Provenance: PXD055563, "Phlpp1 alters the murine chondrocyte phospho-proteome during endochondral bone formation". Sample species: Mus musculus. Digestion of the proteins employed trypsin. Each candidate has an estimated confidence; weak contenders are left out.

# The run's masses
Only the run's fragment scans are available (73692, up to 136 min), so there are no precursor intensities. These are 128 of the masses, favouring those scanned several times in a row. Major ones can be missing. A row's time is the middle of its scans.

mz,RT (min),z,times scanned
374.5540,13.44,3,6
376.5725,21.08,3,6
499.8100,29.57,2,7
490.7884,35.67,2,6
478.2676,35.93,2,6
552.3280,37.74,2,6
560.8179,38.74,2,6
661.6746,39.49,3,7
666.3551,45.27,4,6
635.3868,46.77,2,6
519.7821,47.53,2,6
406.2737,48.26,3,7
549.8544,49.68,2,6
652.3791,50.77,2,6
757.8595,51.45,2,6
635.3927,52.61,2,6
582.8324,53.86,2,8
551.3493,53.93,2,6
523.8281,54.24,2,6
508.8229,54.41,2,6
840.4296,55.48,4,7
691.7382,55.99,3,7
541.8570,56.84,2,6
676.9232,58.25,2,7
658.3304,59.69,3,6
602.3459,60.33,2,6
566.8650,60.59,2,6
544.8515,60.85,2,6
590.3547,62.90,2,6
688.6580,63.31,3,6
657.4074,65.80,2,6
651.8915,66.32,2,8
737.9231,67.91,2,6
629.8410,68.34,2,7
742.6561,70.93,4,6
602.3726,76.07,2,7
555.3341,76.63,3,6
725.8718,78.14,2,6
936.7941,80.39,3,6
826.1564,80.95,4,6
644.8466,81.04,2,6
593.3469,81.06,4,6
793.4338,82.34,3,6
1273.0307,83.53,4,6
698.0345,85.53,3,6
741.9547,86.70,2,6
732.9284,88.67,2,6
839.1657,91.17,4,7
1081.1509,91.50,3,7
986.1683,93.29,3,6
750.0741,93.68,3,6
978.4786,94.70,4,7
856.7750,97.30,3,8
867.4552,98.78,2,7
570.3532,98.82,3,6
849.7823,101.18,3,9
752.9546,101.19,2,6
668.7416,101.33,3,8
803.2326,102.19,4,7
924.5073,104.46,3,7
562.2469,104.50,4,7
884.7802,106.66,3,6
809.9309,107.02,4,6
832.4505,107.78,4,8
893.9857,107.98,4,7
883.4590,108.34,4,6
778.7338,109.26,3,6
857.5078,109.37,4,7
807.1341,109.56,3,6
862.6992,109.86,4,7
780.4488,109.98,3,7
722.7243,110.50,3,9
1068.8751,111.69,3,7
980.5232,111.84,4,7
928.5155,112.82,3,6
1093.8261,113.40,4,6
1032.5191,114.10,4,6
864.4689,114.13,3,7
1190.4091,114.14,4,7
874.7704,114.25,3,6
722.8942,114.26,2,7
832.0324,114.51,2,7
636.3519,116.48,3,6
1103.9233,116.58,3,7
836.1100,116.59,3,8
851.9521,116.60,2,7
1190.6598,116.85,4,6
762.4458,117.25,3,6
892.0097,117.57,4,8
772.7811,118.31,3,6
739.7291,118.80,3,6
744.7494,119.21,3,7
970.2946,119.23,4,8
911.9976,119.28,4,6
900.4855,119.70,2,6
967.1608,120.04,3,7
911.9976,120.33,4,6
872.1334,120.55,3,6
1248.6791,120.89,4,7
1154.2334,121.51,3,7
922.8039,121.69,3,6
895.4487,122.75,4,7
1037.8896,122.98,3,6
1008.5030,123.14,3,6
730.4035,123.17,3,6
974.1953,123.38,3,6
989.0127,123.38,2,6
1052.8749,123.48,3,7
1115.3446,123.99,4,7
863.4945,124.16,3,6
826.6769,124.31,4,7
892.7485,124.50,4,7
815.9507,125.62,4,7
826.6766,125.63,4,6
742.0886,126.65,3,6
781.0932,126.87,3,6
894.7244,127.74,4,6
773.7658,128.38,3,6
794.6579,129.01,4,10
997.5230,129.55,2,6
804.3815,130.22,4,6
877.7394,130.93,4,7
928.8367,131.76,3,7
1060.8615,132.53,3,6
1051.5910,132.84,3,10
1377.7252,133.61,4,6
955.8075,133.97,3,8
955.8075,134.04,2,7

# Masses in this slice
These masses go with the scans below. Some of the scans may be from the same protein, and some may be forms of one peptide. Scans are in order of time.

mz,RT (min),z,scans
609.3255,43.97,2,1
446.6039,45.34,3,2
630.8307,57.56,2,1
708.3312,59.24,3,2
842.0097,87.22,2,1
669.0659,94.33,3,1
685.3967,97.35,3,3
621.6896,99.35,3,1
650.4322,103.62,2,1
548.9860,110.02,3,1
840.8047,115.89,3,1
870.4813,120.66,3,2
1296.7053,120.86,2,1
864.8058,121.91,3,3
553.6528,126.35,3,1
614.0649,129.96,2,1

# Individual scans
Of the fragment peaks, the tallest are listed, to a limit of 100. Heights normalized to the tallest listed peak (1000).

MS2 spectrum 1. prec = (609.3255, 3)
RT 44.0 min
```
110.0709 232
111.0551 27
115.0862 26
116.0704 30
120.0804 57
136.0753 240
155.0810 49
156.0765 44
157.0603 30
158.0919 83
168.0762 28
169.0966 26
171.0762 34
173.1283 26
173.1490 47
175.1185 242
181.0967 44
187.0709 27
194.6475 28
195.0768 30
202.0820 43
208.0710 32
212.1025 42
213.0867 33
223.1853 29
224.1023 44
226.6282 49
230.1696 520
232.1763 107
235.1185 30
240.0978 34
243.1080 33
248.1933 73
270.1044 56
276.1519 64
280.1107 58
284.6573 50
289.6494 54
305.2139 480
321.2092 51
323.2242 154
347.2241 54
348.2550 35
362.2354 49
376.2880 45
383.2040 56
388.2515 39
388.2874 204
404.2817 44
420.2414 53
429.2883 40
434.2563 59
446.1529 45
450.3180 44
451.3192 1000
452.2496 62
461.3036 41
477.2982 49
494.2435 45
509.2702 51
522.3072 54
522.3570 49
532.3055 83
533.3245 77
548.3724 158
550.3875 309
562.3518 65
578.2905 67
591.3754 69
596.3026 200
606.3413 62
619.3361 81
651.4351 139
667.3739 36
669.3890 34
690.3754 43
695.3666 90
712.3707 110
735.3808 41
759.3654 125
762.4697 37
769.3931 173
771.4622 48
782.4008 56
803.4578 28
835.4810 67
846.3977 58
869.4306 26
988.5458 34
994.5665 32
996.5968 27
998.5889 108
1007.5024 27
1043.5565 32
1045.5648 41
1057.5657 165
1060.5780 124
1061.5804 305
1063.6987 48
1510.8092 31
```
What each peak is: 451.3192 (y1) | 550.3875 (y2) | 651.4351 (y3) | 452.2496 (b1) | 509.2702 (b2) | 596.3026 (b3) | 759.3654 (b4) | 846.3977 (b5) | 762.4697 (y4-NH3) | 532.3055 (b3-CH4SO) | 578.2905 (b3-H2O) | 695.3666 (b4-CH4SO) | 782.4008 (b5-CH4SO) | 869.4306 (b6-CH4SO) | 136.0753 (imm. Y) | 305.2139 (cleaved tag)
Best candidate: [+304.2071]-M[+15.9949]GSYSSNQTVK[+304.2071] (confident, 99%)

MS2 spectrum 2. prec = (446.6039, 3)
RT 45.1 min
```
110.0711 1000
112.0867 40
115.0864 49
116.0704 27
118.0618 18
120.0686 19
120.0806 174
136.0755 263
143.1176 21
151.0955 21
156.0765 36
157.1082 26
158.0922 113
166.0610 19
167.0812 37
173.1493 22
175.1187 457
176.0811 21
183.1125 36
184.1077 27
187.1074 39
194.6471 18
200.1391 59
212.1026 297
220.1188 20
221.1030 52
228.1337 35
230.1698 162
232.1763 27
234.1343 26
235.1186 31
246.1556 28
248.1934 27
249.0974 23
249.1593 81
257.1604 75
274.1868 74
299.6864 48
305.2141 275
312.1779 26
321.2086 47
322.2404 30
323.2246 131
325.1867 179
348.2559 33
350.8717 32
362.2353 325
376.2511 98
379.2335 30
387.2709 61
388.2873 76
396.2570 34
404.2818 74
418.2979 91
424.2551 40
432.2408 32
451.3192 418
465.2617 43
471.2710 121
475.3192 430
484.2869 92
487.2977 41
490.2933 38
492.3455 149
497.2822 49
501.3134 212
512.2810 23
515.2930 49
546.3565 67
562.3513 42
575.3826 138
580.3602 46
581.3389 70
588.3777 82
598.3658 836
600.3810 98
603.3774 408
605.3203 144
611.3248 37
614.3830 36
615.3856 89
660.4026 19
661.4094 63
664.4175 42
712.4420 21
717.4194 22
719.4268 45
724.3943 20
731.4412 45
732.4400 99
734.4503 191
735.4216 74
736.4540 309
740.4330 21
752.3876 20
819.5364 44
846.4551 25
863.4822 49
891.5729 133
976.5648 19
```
What each peak is: 175.1187 (y1) | 274.1868 (y2) | 387.2709 (y3) | 501.3134 (y4) | 598.3658 (y5) | 299.6864 (y5++) | 735.4216 (y6) | 863.4822 (y7) | 432.2408 (y7++) | 976.5648 (y8) | 362.2353 (b1) | 475.3192 (b2) | 603.3774 (b3) | 740.4330 (b4) | 157.1082 (y1-H2O) | 158.0922 (y1-NH3) | 257.1604 (y2-NH3) | 484.2869 (y4-NH3) | 581.3389 (y5-NH3) | 846.4551 (y7-NH3) | 575.3826 (a3) | 712.4420 (a4) | 184.1077 (PN-CO internal) | 200.1391 (NI-CO internal) | 212.1026 (PN internal) | 228.1337 (NI internal) | 235.1186 (HP internal) | 325.1867 (PNI internal) | 424.2551 (PNIV internal) | 110.0711 (imm. H) | 112.0867 (imm. R-NH3) | 305.2141 (cleaved tag)
Best candidate: [+304.2071]-GLQHPNIVR (confident, 99%)

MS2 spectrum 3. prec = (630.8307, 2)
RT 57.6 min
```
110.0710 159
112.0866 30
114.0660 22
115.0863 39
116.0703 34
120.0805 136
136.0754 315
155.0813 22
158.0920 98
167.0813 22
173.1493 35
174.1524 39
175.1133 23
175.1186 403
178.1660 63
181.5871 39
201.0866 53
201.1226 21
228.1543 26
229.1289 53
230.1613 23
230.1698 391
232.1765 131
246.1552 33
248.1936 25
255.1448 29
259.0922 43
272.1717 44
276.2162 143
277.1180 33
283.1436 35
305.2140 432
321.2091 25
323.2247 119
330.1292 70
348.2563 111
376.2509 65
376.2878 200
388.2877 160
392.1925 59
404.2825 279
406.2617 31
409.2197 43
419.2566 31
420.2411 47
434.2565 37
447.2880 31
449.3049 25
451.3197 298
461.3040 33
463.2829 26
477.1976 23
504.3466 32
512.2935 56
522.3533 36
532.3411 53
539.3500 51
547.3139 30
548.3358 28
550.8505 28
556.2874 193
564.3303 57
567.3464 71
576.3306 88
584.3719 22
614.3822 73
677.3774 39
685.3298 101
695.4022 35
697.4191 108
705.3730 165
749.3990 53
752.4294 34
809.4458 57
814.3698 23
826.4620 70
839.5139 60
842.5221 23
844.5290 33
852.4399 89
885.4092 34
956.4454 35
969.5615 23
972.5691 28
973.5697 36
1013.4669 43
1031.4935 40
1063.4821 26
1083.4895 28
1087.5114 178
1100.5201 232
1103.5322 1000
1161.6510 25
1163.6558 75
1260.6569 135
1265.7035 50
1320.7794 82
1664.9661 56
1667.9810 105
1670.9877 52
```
What each peak is: 175.1186 (y1) | 246.1552 (y2) | 409.2197 (y3) | 556.2874 (y4) | 685.3298 (y5) | 814.3698 (y6) | 885.4092 (y7) | 376.2509 (b1) | 447.2880 (b2) | 576.3306 (b3) | 705.3730 (b4) | 852.4399 (b5) | 158.0920 (y1-NH3) | 229.1289 (y2-NH3) | 392.1925 (y3-NH3) | 348.2563 (a1) | 548.3358 (a3) | 677.3774 (a4) | 1260.6569 (prec) | 330.1292 (AEE internal) | 477.1976 (AEEF internal) | 112.0866 (imm. R-NH3) | 120.0805 (imm. F) | 136.0754 (imm. Y) | 305.2140 (cleaved tag)
Best candidate: [+304.2071]-AAEEFYAR (confident, 99%)

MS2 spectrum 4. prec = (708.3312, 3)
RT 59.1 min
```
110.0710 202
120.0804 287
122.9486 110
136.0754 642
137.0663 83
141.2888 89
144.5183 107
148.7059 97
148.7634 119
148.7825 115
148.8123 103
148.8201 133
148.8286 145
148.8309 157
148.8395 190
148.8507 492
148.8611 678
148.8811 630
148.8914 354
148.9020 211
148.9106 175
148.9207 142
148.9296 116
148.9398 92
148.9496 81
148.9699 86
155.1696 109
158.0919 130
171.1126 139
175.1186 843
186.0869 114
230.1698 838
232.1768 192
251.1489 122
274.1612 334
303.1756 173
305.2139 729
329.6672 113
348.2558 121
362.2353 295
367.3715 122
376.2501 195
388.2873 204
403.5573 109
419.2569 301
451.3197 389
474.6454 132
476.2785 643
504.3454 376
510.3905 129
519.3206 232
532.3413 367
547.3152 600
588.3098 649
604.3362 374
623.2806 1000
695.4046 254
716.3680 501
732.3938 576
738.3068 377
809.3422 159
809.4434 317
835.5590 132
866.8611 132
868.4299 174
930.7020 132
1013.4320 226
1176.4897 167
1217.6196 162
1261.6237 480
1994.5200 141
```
What each peak is: 175.1186 (y1) | 623.2806 (y5) | 738.3068 (y6) | 809.3422 (y7) | 1013.4320 (y9) | 1176.4897 (y10) | 362.2353 (b1) | 476.2785 (b2) | 547.3152 (b3) | 604.3362 (b4) | 732.3938 (b5) | 158.0919 (y1-NH3) | 519.3206 (a3) | 120.0804 (imm. F) | 136.0754 (imm. Y) | 305.2139 (cleaved tag)
Best candidate: [+304.2071]-GNAGQTNYGFAN[+0.9840]STMER (confident, 99%)

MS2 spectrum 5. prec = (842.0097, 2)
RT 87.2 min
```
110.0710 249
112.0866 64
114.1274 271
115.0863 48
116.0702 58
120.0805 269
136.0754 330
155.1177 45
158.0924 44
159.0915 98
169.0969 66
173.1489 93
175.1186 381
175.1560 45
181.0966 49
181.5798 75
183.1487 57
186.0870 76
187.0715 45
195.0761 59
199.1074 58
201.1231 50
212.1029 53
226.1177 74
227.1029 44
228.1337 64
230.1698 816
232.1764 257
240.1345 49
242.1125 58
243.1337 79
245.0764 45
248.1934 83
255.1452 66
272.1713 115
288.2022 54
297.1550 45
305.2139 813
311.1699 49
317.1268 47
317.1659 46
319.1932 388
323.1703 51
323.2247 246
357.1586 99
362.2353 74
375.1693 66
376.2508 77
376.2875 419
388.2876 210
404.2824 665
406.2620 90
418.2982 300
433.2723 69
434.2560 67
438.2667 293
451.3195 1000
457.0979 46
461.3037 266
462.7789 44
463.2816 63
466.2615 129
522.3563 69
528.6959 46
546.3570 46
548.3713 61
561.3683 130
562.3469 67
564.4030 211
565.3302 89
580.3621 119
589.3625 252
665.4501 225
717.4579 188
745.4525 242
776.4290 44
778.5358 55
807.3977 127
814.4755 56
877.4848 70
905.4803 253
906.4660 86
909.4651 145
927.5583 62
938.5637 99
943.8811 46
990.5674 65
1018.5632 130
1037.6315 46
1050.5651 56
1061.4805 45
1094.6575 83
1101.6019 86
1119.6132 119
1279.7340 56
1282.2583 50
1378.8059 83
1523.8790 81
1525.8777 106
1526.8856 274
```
What each peak is: 451.3195 (y1) | 564.4030 (y2) | 665.4501 (y3) | 778.5358 (y4) | 938.5637 (y5) | 1037.6315 (y6) | 1094.6575 (y7) | 1279.7340 (y9) | 404.2824 (b1) | 461.3037 (b2) | 589.3625 (b3) | 745.4525 (b5) | 905.4803 (b6) | 1018.5632 (b7) | 1119.6132 (b8) | 1101.6019 (b8-H2O) | 376.2875 (a1) | 561.3683 (a3) | 717.4579 (a5) | 877.4848 (a6) | 990.5674 (a7) | 317.1268 (GVC[+57.0215] internal) | 357.1586 (C[+57.0215]LT-H2O internal) | 375.1693 (C[+57.0215]LT internal) | 305.2139 (cleaved tag)
Best candidate: [+304.2071]-VGQGVC[+57.0215]LTLK[+304.2071] (confident, 99%)

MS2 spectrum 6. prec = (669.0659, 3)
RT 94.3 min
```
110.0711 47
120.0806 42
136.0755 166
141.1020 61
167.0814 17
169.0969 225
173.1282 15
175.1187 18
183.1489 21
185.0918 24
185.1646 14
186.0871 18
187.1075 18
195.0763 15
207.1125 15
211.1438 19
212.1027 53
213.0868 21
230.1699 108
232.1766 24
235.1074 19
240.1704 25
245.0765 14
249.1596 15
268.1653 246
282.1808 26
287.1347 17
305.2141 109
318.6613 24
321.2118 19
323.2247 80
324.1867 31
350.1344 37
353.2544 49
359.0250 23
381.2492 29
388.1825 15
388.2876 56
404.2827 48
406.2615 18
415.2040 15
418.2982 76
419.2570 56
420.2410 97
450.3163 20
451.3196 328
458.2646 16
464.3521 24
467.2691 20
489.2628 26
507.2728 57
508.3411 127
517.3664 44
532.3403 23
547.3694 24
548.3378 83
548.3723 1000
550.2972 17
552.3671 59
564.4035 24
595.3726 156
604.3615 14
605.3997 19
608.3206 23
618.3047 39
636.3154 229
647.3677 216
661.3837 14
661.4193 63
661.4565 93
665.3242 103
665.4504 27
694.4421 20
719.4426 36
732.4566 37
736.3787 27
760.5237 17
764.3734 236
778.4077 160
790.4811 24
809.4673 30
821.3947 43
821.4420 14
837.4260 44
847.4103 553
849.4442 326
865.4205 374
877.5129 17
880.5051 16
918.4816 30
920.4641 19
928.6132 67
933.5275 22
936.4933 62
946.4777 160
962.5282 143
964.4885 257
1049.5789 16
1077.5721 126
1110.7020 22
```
What each peak is: 451.3196 (y1) | 548.3723 (y2) | 661.4565 (y3) | 760.5237 (y4) | 928.6132 (y6) | 420.2410 (b1) | 507.2728 (b2) | 636.3154 (b3) | 764.3734 (b4) | 865.4205 (b5) | 964.4885 (b6) | 1077.5721 (b7) | 489.2628 (b2-H2O) | 618.3047 (b3-H2O) | 847.4103 (b5-H2O) | 946.4777 (b6-H2O) | 608.3206 (a3) | 736.3787 (a4) | 837.4260 (a5) | 936.4933 (a6) | 1049.5789 (a7) | 141.1020 (PA-CO internal) | 169.0969 (PA internal) | 183.1489 (IP-CO internal) | 211.1438 (IP internal) | 268.1653 (PAV internal) | 282.1808 (IPA internal) | 381.2492 (VIPA internal) | 305.2141 (cleaved tag)
Best candidate: [+304.2071]-DSEQTVIPAVIPK[+304.2071] (confident, 99%)

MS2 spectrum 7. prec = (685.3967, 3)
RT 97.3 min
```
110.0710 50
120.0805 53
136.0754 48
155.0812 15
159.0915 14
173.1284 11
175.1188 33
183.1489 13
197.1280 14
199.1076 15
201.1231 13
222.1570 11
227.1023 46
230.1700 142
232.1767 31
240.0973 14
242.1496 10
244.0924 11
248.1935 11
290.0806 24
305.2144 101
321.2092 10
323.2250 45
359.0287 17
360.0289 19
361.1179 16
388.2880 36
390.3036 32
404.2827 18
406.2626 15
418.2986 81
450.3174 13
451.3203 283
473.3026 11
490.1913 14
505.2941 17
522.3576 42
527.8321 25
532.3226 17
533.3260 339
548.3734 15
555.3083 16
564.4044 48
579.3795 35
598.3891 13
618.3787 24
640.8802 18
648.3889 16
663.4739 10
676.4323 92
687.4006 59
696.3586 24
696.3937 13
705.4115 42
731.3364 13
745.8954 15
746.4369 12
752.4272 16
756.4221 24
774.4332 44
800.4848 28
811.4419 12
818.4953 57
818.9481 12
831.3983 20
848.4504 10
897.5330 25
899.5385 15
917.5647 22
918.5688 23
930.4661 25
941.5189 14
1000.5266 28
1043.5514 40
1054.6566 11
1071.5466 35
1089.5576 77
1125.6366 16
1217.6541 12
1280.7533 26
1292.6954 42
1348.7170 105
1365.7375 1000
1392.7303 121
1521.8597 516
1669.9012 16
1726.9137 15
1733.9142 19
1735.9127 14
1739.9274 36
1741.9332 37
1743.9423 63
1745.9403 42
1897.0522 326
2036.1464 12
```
What each peak is: none made
Best candidate: not identified

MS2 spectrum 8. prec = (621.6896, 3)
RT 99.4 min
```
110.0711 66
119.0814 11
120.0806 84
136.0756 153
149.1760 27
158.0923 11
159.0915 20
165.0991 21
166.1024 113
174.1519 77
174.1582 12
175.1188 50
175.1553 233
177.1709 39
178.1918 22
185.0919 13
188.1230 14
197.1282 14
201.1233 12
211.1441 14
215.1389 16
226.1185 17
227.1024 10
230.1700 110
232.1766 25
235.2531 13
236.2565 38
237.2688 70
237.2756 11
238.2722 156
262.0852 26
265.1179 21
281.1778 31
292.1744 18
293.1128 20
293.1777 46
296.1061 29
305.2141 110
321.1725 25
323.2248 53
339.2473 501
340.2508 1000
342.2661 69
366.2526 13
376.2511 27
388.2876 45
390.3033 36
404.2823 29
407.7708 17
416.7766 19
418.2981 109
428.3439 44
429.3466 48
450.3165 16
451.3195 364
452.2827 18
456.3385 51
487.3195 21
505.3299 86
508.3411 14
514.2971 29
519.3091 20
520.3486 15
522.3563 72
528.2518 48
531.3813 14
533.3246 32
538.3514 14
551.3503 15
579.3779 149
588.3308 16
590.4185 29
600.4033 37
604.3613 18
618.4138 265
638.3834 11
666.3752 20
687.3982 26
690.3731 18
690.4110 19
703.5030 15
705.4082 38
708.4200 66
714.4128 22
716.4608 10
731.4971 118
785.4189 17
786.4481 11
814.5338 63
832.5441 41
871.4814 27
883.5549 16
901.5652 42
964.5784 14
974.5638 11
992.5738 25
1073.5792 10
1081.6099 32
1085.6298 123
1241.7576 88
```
What each peak is: 451.3195 (y1) | 522.3563 (y2) | 579.3779 (y3) | 708.4200 (y4) | 871.4814 (y5) | 418.2981 (b1) | 505.3299 (b2) | 618.4138 (b3) | 731.4971 (b4) | 832.5441 (b5) | 992.5738 (b6) | 690.4110 (y4-H2O) | 487.3195 (b2-H2O) | 600.4033 (b3-H2O) | 814.5338 (b5-H2O) | 974.5638 (b6-H2O) | 390.3033 (a1) | 590.4185 (a3) | 703.5030 (a4) | 964.5784 (a6) | 136.0756 (imm. Y) | 305.2141 (cleaved tag)
Best candidate: [+304.2071]-LSLITC[+57.0215]YEGAK[+304.2071] (confident, 99%)

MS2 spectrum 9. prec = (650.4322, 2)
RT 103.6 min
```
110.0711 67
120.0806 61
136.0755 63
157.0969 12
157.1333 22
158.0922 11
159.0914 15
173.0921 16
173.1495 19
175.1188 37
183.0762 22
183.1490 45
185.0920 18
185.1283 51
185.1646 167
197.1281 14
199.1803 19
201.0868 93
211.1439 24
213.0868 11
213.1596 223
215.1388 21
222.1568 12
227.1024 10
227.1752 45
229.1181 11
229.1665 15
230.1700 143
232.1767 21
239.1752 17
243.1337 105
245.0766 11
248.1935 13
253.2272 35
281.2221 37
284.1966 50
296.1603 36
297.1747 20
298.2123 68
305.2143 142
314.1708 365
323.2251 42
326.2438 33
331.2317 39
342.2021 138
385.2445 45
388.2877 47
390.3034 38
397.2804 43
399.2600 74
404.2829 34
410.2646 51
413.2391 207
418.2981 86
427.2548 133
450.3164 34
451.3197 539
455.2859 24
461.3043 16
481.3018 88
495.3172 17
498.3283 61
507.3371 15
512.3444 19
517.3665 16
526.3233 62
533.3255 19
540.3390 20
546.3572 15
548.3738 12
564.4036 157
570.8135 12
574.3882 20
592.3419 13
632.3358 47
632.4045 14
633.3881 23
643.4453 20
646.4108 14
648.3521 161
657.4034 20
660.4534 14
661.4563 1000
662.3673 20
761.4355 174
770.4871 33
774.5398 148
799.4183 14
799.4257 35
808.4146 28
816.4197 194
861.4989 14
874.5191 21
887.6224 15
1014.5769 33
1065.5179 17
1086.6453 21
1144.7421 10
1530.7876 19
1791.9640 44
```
What each peak is: 451.3197 (y1) | 564.4036 (y2) | 661.4563 (y3) | 774.5398 (y4) | 887.6224 (y5) | 213.1596 (b2) | 342.2021 (b3) | 413.2391 (b4) | 526.3233 (b5) | 643.4453 (y3-H2O) | 185.1646 (a2) | 385.2445 (a4) | 498.3283 (a5) | 157.1333 (AL-CO internal) | 173.0921 (EA-CO internal) | 183.0762 (EA-H2O internal) | 183.1490 (LP-CO internal) | 185.1283 (AL internal) | 199.1803 (LL-CO internal) | 201.0868 (EA internal) | 211.1439 (LP internal) | 215.1388 (LE-CO internal) | 227.1752 (LL internal) | 243.1337 (LE internal) | 296.1603 (LEA-H2O internal) | 298.2123 (ALL internal) | 314.1708 (LEA internal) | 427.2548 (LEAL internal) | 305.2143 (cleaved tag)
Best candidate: VLEALLPLK[+304.2071] (confident, 99%)

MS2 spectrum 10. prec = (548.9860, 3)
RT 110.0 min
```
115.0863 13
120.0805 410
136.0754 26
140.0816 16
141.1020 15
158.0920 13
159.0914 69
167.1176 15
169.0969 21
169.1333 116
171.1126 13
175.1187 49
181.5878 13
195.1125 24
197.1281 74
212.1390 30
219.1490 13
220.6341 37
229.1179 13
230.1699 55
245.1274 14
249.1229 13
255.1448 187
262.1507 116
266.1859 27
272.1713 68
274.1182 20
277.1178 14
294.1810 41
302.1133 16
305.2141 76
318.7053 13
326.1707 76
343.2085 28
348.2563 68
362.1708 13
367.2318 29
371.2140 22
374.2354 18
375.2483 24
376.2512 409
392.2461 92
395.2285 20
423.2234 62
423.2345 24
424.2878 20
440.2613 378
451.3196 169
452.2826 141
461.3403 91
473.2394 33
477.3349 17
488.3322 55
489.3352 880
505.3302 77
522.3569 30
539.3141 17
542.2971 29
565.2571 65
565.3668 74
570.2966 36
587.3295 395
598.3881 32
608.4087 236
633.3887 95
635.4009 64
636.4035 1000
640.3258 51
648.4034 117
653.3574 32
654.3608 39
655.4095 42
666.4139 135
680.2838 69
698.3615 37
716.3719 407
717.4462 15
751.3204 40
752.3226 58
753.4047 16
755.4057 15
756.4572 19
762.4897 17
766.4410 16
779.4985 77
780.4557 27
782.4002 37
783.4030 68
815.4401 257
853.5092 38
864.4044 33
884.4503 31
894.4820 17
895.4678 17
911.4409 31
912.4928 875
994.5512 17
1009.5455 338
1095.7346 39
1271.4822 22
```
What each peak is: 175.1187 (y1) | 272.1713 (y2) | 343.2085 (y3) | 440.2613 (y4) | 220.6341 (y4++) | 587.3295 (y5) | 716.3719 (y6) | 815.4401 (y7) | 912.4928 (y8) | 1009.5455 (y9) | 376.2512 (b1) | 489.3352 (b2) | 636.4035 (b3) | 158.0920 (y1-NH3) | 255.1448 (y2-NH3) | 423.2345 (y4-NH3) | 698.3615 (y6-H2O) | 894.4820 (y8-H2O) | 895.4678 (y8-NH3) | 348.2563 (a1) | 461.3403 (a2) | 608.4087 (a3) | 141.1020 (PA-CO internal) | 167.1176 (PP-CO internal) | 169.0969 (PA internal) | 169.1333 (PV-CO internal) | 195.1125 (PP internal) | 197.1281 (PV internal) | 229.1179 (VE internal) | 245.1274 (FP internal) | 249.1229 (EF-CO internal) | 277.1178 (EF internal) | 294.1810 (PPV internal) | 326.1707 (PVE internal) | 423.2234 (PPVE internal) | 473.2394 (PVEF internal) | 120.0805 (imm. F) | 305.2141 (cleaved tag)
Best candidate: [+304.2071]-ALFPPVEFPAPR (confident, 99%)

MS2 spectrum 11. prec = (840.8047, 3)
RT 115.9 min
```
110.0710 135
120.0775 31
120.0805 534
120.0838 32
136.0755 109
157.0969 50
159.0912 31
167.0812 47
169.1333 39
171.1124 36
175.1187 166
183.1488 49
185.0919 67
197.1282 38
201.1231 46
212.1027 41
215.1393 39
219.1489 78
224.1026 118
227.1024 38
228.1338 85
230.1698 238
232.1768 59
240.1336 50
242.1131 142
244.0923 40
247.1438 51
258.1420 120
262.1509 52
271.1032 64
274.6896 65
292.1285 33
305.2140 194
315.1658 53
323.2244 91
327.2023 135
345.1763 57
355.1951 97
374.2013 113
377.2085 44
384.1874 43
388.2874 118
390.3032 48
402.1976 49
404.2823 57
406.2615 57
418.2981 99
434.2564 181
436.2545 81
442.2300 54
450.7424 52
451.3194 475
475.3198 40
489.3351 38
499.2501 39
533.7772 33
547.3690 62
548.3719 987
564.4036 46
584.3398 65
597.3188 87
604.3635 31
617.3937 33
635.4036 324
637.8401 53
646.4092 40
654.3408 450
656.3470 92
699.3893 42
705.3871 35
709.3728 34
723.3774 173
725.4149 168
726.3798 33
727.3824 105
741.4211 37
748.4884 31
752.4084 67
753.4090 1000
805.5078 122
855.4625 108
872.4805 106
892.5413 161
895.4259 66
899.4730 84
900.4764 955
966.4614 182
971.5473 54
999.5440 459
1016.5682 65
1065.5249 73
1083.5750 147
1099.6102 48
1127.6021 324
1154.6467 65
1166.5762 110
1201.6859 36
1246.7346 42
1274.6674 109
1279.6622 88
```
What each peak is: 451.3194 (y1) | 548.3719 (y2) | 274.6896 (y2++) | 635.4036 (y3) | 748.4884 (y4) | 805.5078 (y5) | 892.5413 (y6) | 1246.7346 (y10) | 434.2564 (b1) | 597.3188 (b2) | 654.3408 (b3) | 753.4090 (b4) | 900.4764 (b5) | 999.5440 (b6) | 1127.6021 (b7) | 1274.6674 (b8) | 617.3937 (y3-H2O) | 406.2615 (a1) | 725.4149 (a4) | 872.4805 (a5) | 971.5473 (a6) | 1099.6102 (a7) | 157.0969 (GV internal) | 167.0812 (PS-H2O internal) | 171.1124 (GL internal) | 185.0919 (PS internal) | 201.1231 (LS internal) | 219.1489 (VF-CO internal) | 224.1026 (PSG-H2O internal) | 228.1338 (VQ internal) | 240.1336 (SGL-H2O internal) | 242.1131 (PSG internal) | 247.1438 (VF internal) | 258.1420 (SGL internal) | 315.1658 (GLSG internal) | 345.1763 (SGLS internal) | 355.1951 (PSGL internal) | 442.2300 (PSGLS internal) | 499.2501 (PSGLSG internal) | 120.0805 (imm. F) | 136.0755 (imm. Y) | 305.2140 (cleaved tag)
Best candidate: [+304.2071]-EYGVFVQFPSGLSGLSPK[+304.2071] (confident, 99%)

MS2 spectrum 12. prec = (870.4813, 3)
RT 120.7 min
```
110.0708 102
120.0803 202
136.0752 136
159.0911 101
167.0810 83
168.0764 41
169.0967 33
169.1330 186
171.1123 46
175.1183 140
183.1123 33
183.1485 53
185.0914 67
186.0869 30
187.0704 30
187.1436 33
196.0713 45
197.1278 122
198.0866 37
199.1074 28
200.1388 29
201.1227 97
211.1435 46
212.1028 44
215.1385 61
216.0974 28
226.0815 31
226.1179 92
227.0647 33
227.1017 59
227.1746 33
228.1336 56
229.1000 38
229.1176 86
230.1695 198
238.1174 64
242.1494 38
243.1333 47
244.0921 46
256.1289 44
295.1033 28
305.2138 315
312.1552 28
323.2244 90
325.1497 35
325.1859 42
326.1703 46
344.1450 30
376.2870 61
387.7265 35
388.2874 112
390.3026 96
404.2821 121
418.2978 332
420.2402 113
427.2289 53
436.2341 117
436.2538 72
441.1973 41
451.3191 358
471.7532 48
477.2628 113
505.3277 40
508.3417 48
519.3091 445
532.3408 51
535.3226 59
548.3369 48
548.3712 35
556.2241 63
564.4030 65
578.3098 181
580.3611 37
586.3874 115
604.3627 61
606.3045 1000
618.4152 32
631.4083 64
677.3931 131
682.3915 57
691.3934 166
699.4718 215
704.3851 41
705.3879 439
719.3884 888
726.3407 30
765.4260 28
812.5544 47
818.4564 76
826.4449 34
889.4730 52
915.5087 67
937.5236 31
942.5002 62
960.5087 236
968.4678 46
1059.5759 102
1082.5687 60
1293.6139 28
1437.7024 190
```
What each peak is: none made
Best candidate: no reliable match

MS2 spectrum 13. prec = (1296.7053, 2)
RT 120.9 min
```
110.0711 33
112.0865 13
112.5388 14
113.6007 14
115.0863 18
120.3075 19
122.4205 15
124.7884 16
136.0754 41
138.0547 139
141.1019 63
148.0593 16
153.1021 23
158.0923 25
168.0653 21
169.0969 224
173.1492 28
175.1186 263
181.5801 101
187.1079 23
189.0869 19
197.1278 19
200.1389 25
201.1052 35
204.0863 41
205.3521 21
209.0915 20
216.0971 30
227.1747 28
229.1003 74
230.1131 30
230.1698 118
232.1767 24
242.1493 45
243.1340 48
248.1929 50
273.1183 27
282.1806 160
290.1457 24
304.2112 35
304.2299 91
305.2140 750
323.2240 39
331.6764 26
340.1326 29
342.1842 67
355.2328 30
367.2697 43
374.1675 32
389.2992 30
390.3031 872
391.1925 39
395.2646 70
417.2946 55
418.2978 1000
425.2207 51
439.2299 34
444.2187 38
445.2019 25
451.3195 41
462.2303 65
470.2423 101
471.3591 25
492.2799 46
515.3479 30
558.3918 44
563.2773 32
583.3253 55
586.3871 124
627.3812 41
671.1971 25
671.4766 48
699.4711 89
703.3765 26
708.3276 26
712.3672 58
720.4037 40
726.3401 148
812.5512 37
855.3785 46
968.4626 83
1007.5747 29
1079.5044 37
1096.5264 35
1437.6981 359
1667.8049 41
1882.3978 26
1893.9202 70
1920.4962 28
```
What each peak is: 175.1186 (y1) | 290.1457 (y2) | 391.1925 (y3) | 462.2303 (y4) | 563.2773 (y5) | 726.3401 (y6) | 855.3785 (y7) | 968.4626 (y8) | 1096.5264 (y9) | 1437.6981 (y12) | 1893.9202 (y16) | 418.2978 (b1) | 515.3479 (b2) | 586.3871 (b3) | 699.4711 (b4) | 812.5512 (b5) | 158.0923 (y1-NH3) | 273.1183 (y2-NH3) | 374.1675 (y3-NH3) | 444.2187 (y4-H2O) | 445.2019 (y4-NH3) | 708.3276 (y6-H2O) | 1079.5044 (y9-NH3) | 390.3031 (a1) | 558.3918 (a3) | 671.4766 (a4) | 141.1019 (PA-CO internal) | 169.0969 (PA internal) | 201.1052 (PM-CO internal) | 216.0971 (NT internal) | 227.1747 (LL internal) | 229.1003 (PM internal) | 230.1131 (TQ internal) | 242.1493 (LQ internal) | 243.1340 (LE internal) | 282.1806 (PAL internal) | 342.1842 (PML internal) | 355.2328 (LQL internal) | 395.2646 (PALL internal) | 470.2423 (QPML internal) | 583.3253 (PMLQL internal) | 712.3672 (PMLQLE internal) | 112.0865 (imm. R-NH3) | 136.0754 (imm. Y) | 305.2140 (cleaved tag)
Best candidate: [+304.2071]-IPALLNTQPMLQLEYTATDR (confident, 99%)

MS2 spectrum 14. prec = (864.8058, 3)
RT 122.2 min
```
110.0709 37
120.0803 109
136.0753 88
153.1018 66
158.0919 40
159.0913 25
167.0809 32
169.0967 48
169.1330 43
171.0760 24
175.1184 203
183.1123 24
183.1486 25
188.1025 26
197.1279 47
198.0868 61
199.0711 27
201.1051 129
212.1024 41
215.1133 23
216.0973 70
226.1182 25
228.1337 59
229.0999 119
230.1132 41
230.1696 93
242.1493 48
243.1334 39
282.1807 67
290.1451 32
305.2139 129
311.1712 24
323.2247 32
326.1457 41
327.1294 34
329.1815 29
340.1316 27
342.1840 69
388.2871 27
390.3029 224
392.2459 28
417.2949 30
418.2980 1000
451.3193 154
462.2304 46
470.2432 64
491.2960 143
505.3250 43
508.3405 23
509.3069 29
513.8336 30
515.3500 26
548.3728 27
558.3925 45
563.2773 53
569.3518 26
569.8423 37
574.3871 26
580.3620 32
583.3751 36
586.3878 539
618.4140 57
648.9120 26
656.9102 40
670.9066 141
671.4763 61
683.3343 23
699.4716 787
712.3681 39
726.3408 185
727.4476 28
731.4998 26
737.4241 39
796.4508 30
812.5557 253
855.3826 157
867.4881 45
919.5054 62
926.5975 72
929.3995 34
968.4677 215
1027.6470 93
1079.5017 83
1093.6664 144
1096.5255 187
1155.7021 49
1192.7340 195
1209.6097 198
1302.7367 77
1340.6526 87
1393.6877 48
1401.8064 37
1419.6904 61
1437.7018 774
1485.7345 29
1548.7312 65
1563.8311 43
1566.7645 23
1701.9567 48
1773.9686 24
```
Same neutral mass as scan 13, at another charge. Shared peaks include that scan's y2, y4, y5, y6, y7, y8, y9 and y12.
What each peak is: 175.1184 (y1) | 290.1451 (y2) | 462.2304 (y4) | 563.2773 (y5) | 726.3408 (y6) | 855.3826 (y7) | 968.4677 (y8) | 1096.5255 (y9) | 1209.6097 (y10) | 1340.6526 (y11) | 1437.7018 (y12) | 418.2980 (b1) | 515.3500 (b2) | 586.3878 (b3) | 699.4716 (b4) | 812.5557 (b5) | 926.5975 (b6) | 1027.6470 (b7) | 1155.7021 (b8) | 158.0919 (y1-NH3) | 1079.5017 (y9-NH3) | 1419.6904 (y12-H2O) | 1548.7312 (y13-NH3) | 390.3029 (a1) | 558.3925 (a3) | 671.4763 (a4) | 169.0967 (PA internal) | 188.1025 (NT-CO internal) | 198.0868 (NT-H2O internal) | 201.1051 (PM-CO internal) | 212.1024 (TQ-H2O internal) | 216.0973 (NT internal) | 226.1182 (QP internal) | 228.1337 (LN internal) | 229.0999 (PM internal) | 230.1132 (TQ internal) | 242.1493 (LQ internal) | 243.1334 (LE internal) | 282.1807 (PAL internal) | 311.1712 (LNT-H2O internal) | 329.1815 (LNT internal) | 342.1840 (PML internal) | 470.2432 (QPML internal) | 509.3069 (PALLN internal) | 712.3681 (PMLQLE internal) | 136.0753 (imm. Y) | 305.2139 (cleaved tag)
Best candidate: [+304.2071]-IPALLNTQPMLQLEYTATDR (confident, 99%)

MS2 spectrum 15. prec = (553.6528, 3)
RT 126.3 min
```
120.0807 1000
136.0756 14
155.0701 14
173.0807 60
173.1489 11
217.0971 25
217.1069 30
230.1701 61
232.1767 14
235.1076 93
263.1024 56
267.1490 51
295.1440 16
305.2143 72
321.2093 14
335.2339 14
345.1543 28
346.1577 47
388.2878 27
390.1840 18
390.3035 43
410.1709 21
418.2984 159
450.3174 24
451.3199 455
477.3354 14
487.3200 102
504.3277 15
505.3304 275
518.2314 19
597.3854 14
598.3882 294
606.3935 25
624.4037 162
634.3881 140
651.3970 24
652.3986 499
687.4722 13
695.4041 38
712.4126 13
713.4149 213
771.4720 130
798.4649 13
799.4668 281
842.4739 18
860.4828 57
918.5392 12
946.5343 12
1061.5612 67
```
What each peak is: 451.3199 (y1) | 598.3882 (y2) | 713.4149 (y3) | 860.4828 (y4) | 418.2984 (b1) | 505.3304 (b2) | 652.3986 (b3) | 799.4668 (b4) | 946.5343 (b5) | 1061.5612 (b6) | 695.4041 (y3-H2O) | 842.4739 (y4-H2O) | 487.3200 (b2-H2O) | 634.3881 (b3-H2O) | 390.3035 (a1) | 477.3354 (a2) | 624.4037 (a3) | 771.4720 (a4) | 918.5392 (a5) | 217.0971 (SF-H2O internal) | 235.1076 (SF internal) | 263.1024 (FD internal) | 267.1490 (FF-CO internal) | 295.1440 (FF internal) | 410.1709 (FFD internal) | 120.0807 (imm. F) | 305.2143 (cleaved tag)
Best candidate: [+304.2071]-LSFFFDFK[+304.2071] (confident, 99%)

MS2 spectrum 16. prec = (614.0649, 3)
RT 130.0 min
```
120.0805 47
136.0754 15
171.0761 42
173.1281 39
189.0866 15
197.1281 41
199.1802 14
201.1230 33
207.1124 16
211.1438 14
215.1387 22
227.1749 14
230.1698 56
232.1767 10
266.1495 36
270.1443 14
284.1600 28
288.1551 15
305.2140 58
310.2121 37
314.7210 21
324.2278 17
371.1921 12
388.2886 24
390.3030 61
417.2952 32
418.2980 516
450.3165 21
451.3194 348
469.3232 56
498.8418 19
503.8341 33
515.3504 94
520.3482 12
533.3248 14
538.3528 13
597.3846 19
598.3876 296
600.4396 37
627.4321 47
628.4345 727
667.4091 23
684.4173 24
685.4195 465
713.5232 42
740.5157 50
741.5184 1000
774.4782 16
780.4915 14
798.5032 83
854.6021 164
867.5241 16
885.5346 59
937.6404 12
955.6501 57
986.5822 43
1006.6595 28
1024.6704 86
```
What each peak is: 451.3194 (y1) | 598.3876 (y2) | 685.4195 (y3) | 798.5032 (y4) | 885.5346 (y5) | 986.5822 (y6) | 418.2980 (b1) | 515.3504 (b2) | 628.4345 (b3) | 741.5184 (b4) | 854.6021 (b5) | 955.6501 (b6) | 667.4091 (y3-H2O) | 780.4915 (y4-H2O) | 867.5241 (y5-H2O) | 937.6404 (b6-H2O) | 1024.6704 (b7-H2O) | 390.3030 (a1) | 600.4396 (a3) | 713.5232 (a4) | 171.0761 (TS-H2O internal) | 173.1281 (SL-CO internal) | 189.0866 (TS internal) | 197.1281 (LT-H2O internal) | 199.1802 (LL-CO internal) | 201.1230 (SL internal) | 211.1438 (PL internal) | 215.1387 (LT internal) | 227.1749 (LL internal) | 270.1443 (SLS-H2O internal) | 288.1551 (SLS internal) | 324.2278 (PLL internal) | 120.0805 (imm. F) | 305.2140 (cleaved tag)
Best candidate: [+304.2071]-IPLLLTSLSFK[+304.2071] (confident, 99%)

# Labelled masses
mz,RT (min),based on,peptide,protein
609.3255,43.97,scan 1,[+304.2071]-M[+15.9949]GSYSSNQTVK[+304.2071],Pdcd11
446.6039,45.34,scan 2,[+304.2071]-GLQHPNIVR,Wnk1 (or a close relative)
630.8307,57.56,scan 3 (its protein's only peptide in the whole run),[+304.2071]-AAEEFYAR,Zwilch (rests on one peptide)
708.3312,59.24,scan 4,[+304.2071]-GNAGQTNYGFAN[+0.9840]STMER,Fasn
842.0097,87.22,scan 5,[+304.2071]-VGQGVC[+57.0215]LTLK[+304.2071],Pdcd11
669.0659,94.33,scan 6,[+304.2071]-DSEQTVIPAVIPK[+304.2071],Wnk1
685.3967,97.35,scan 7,unlabelled,-
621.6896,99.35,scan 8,[+304.2071]-LSLITC[+57.0215]YEGAK[+304.2071],Pdcd11
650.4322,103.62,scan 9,VLEALLPLK[+304.2071],Fasn
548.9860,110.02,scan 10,[+304.2071]-ALFPPVEFPAPR,Fasn
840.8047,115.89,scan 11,[+304.2071]-EYGVFVQFPSGLSGLSPK[+304.2071],Pdcd11
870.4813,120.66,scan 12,unlabelled,-
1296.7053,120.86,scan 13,[+304.2071]-IPALLNTQPMLQLEYTATDR,Fasn
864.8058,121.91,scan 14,[+304.2071]-IPALLNTQPMLQLEYTATDR,Fasn
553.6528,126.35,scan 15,[+304.2071]-LSFFFDFK[+304.2071],Fasn
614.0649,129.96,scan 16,[+304.2071]-IPLLLTSLSFK[+304.2071],Pdcd11

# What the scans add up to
- Scans 1, 5, 8, 11 and 16: 5 peptides of Protein RRP5 homolog (Pdcd11, Q6NS46). These scans cover residues 318-328, 530-540, 741-758, 972-981 and 1189-1199 of its 1862 residues.
- Scans 2 and 6: 2 peptides of Serine/threonine-protein kinase WNK1 (Wnk1, P83741). These scans cover residues 274-282 and 1978-1990 of its 2377 residues. 1 of the peptides could also come from a close relative.
- Scans 4, 9, 10, 13, 14 and 15: 5 peptides of Fatty acid synthase (Fasn, P19096). These scans cover residues 144-151, 814-825, 1251-1270, 2020-2036 and 2376-2384 of its 2504 residues.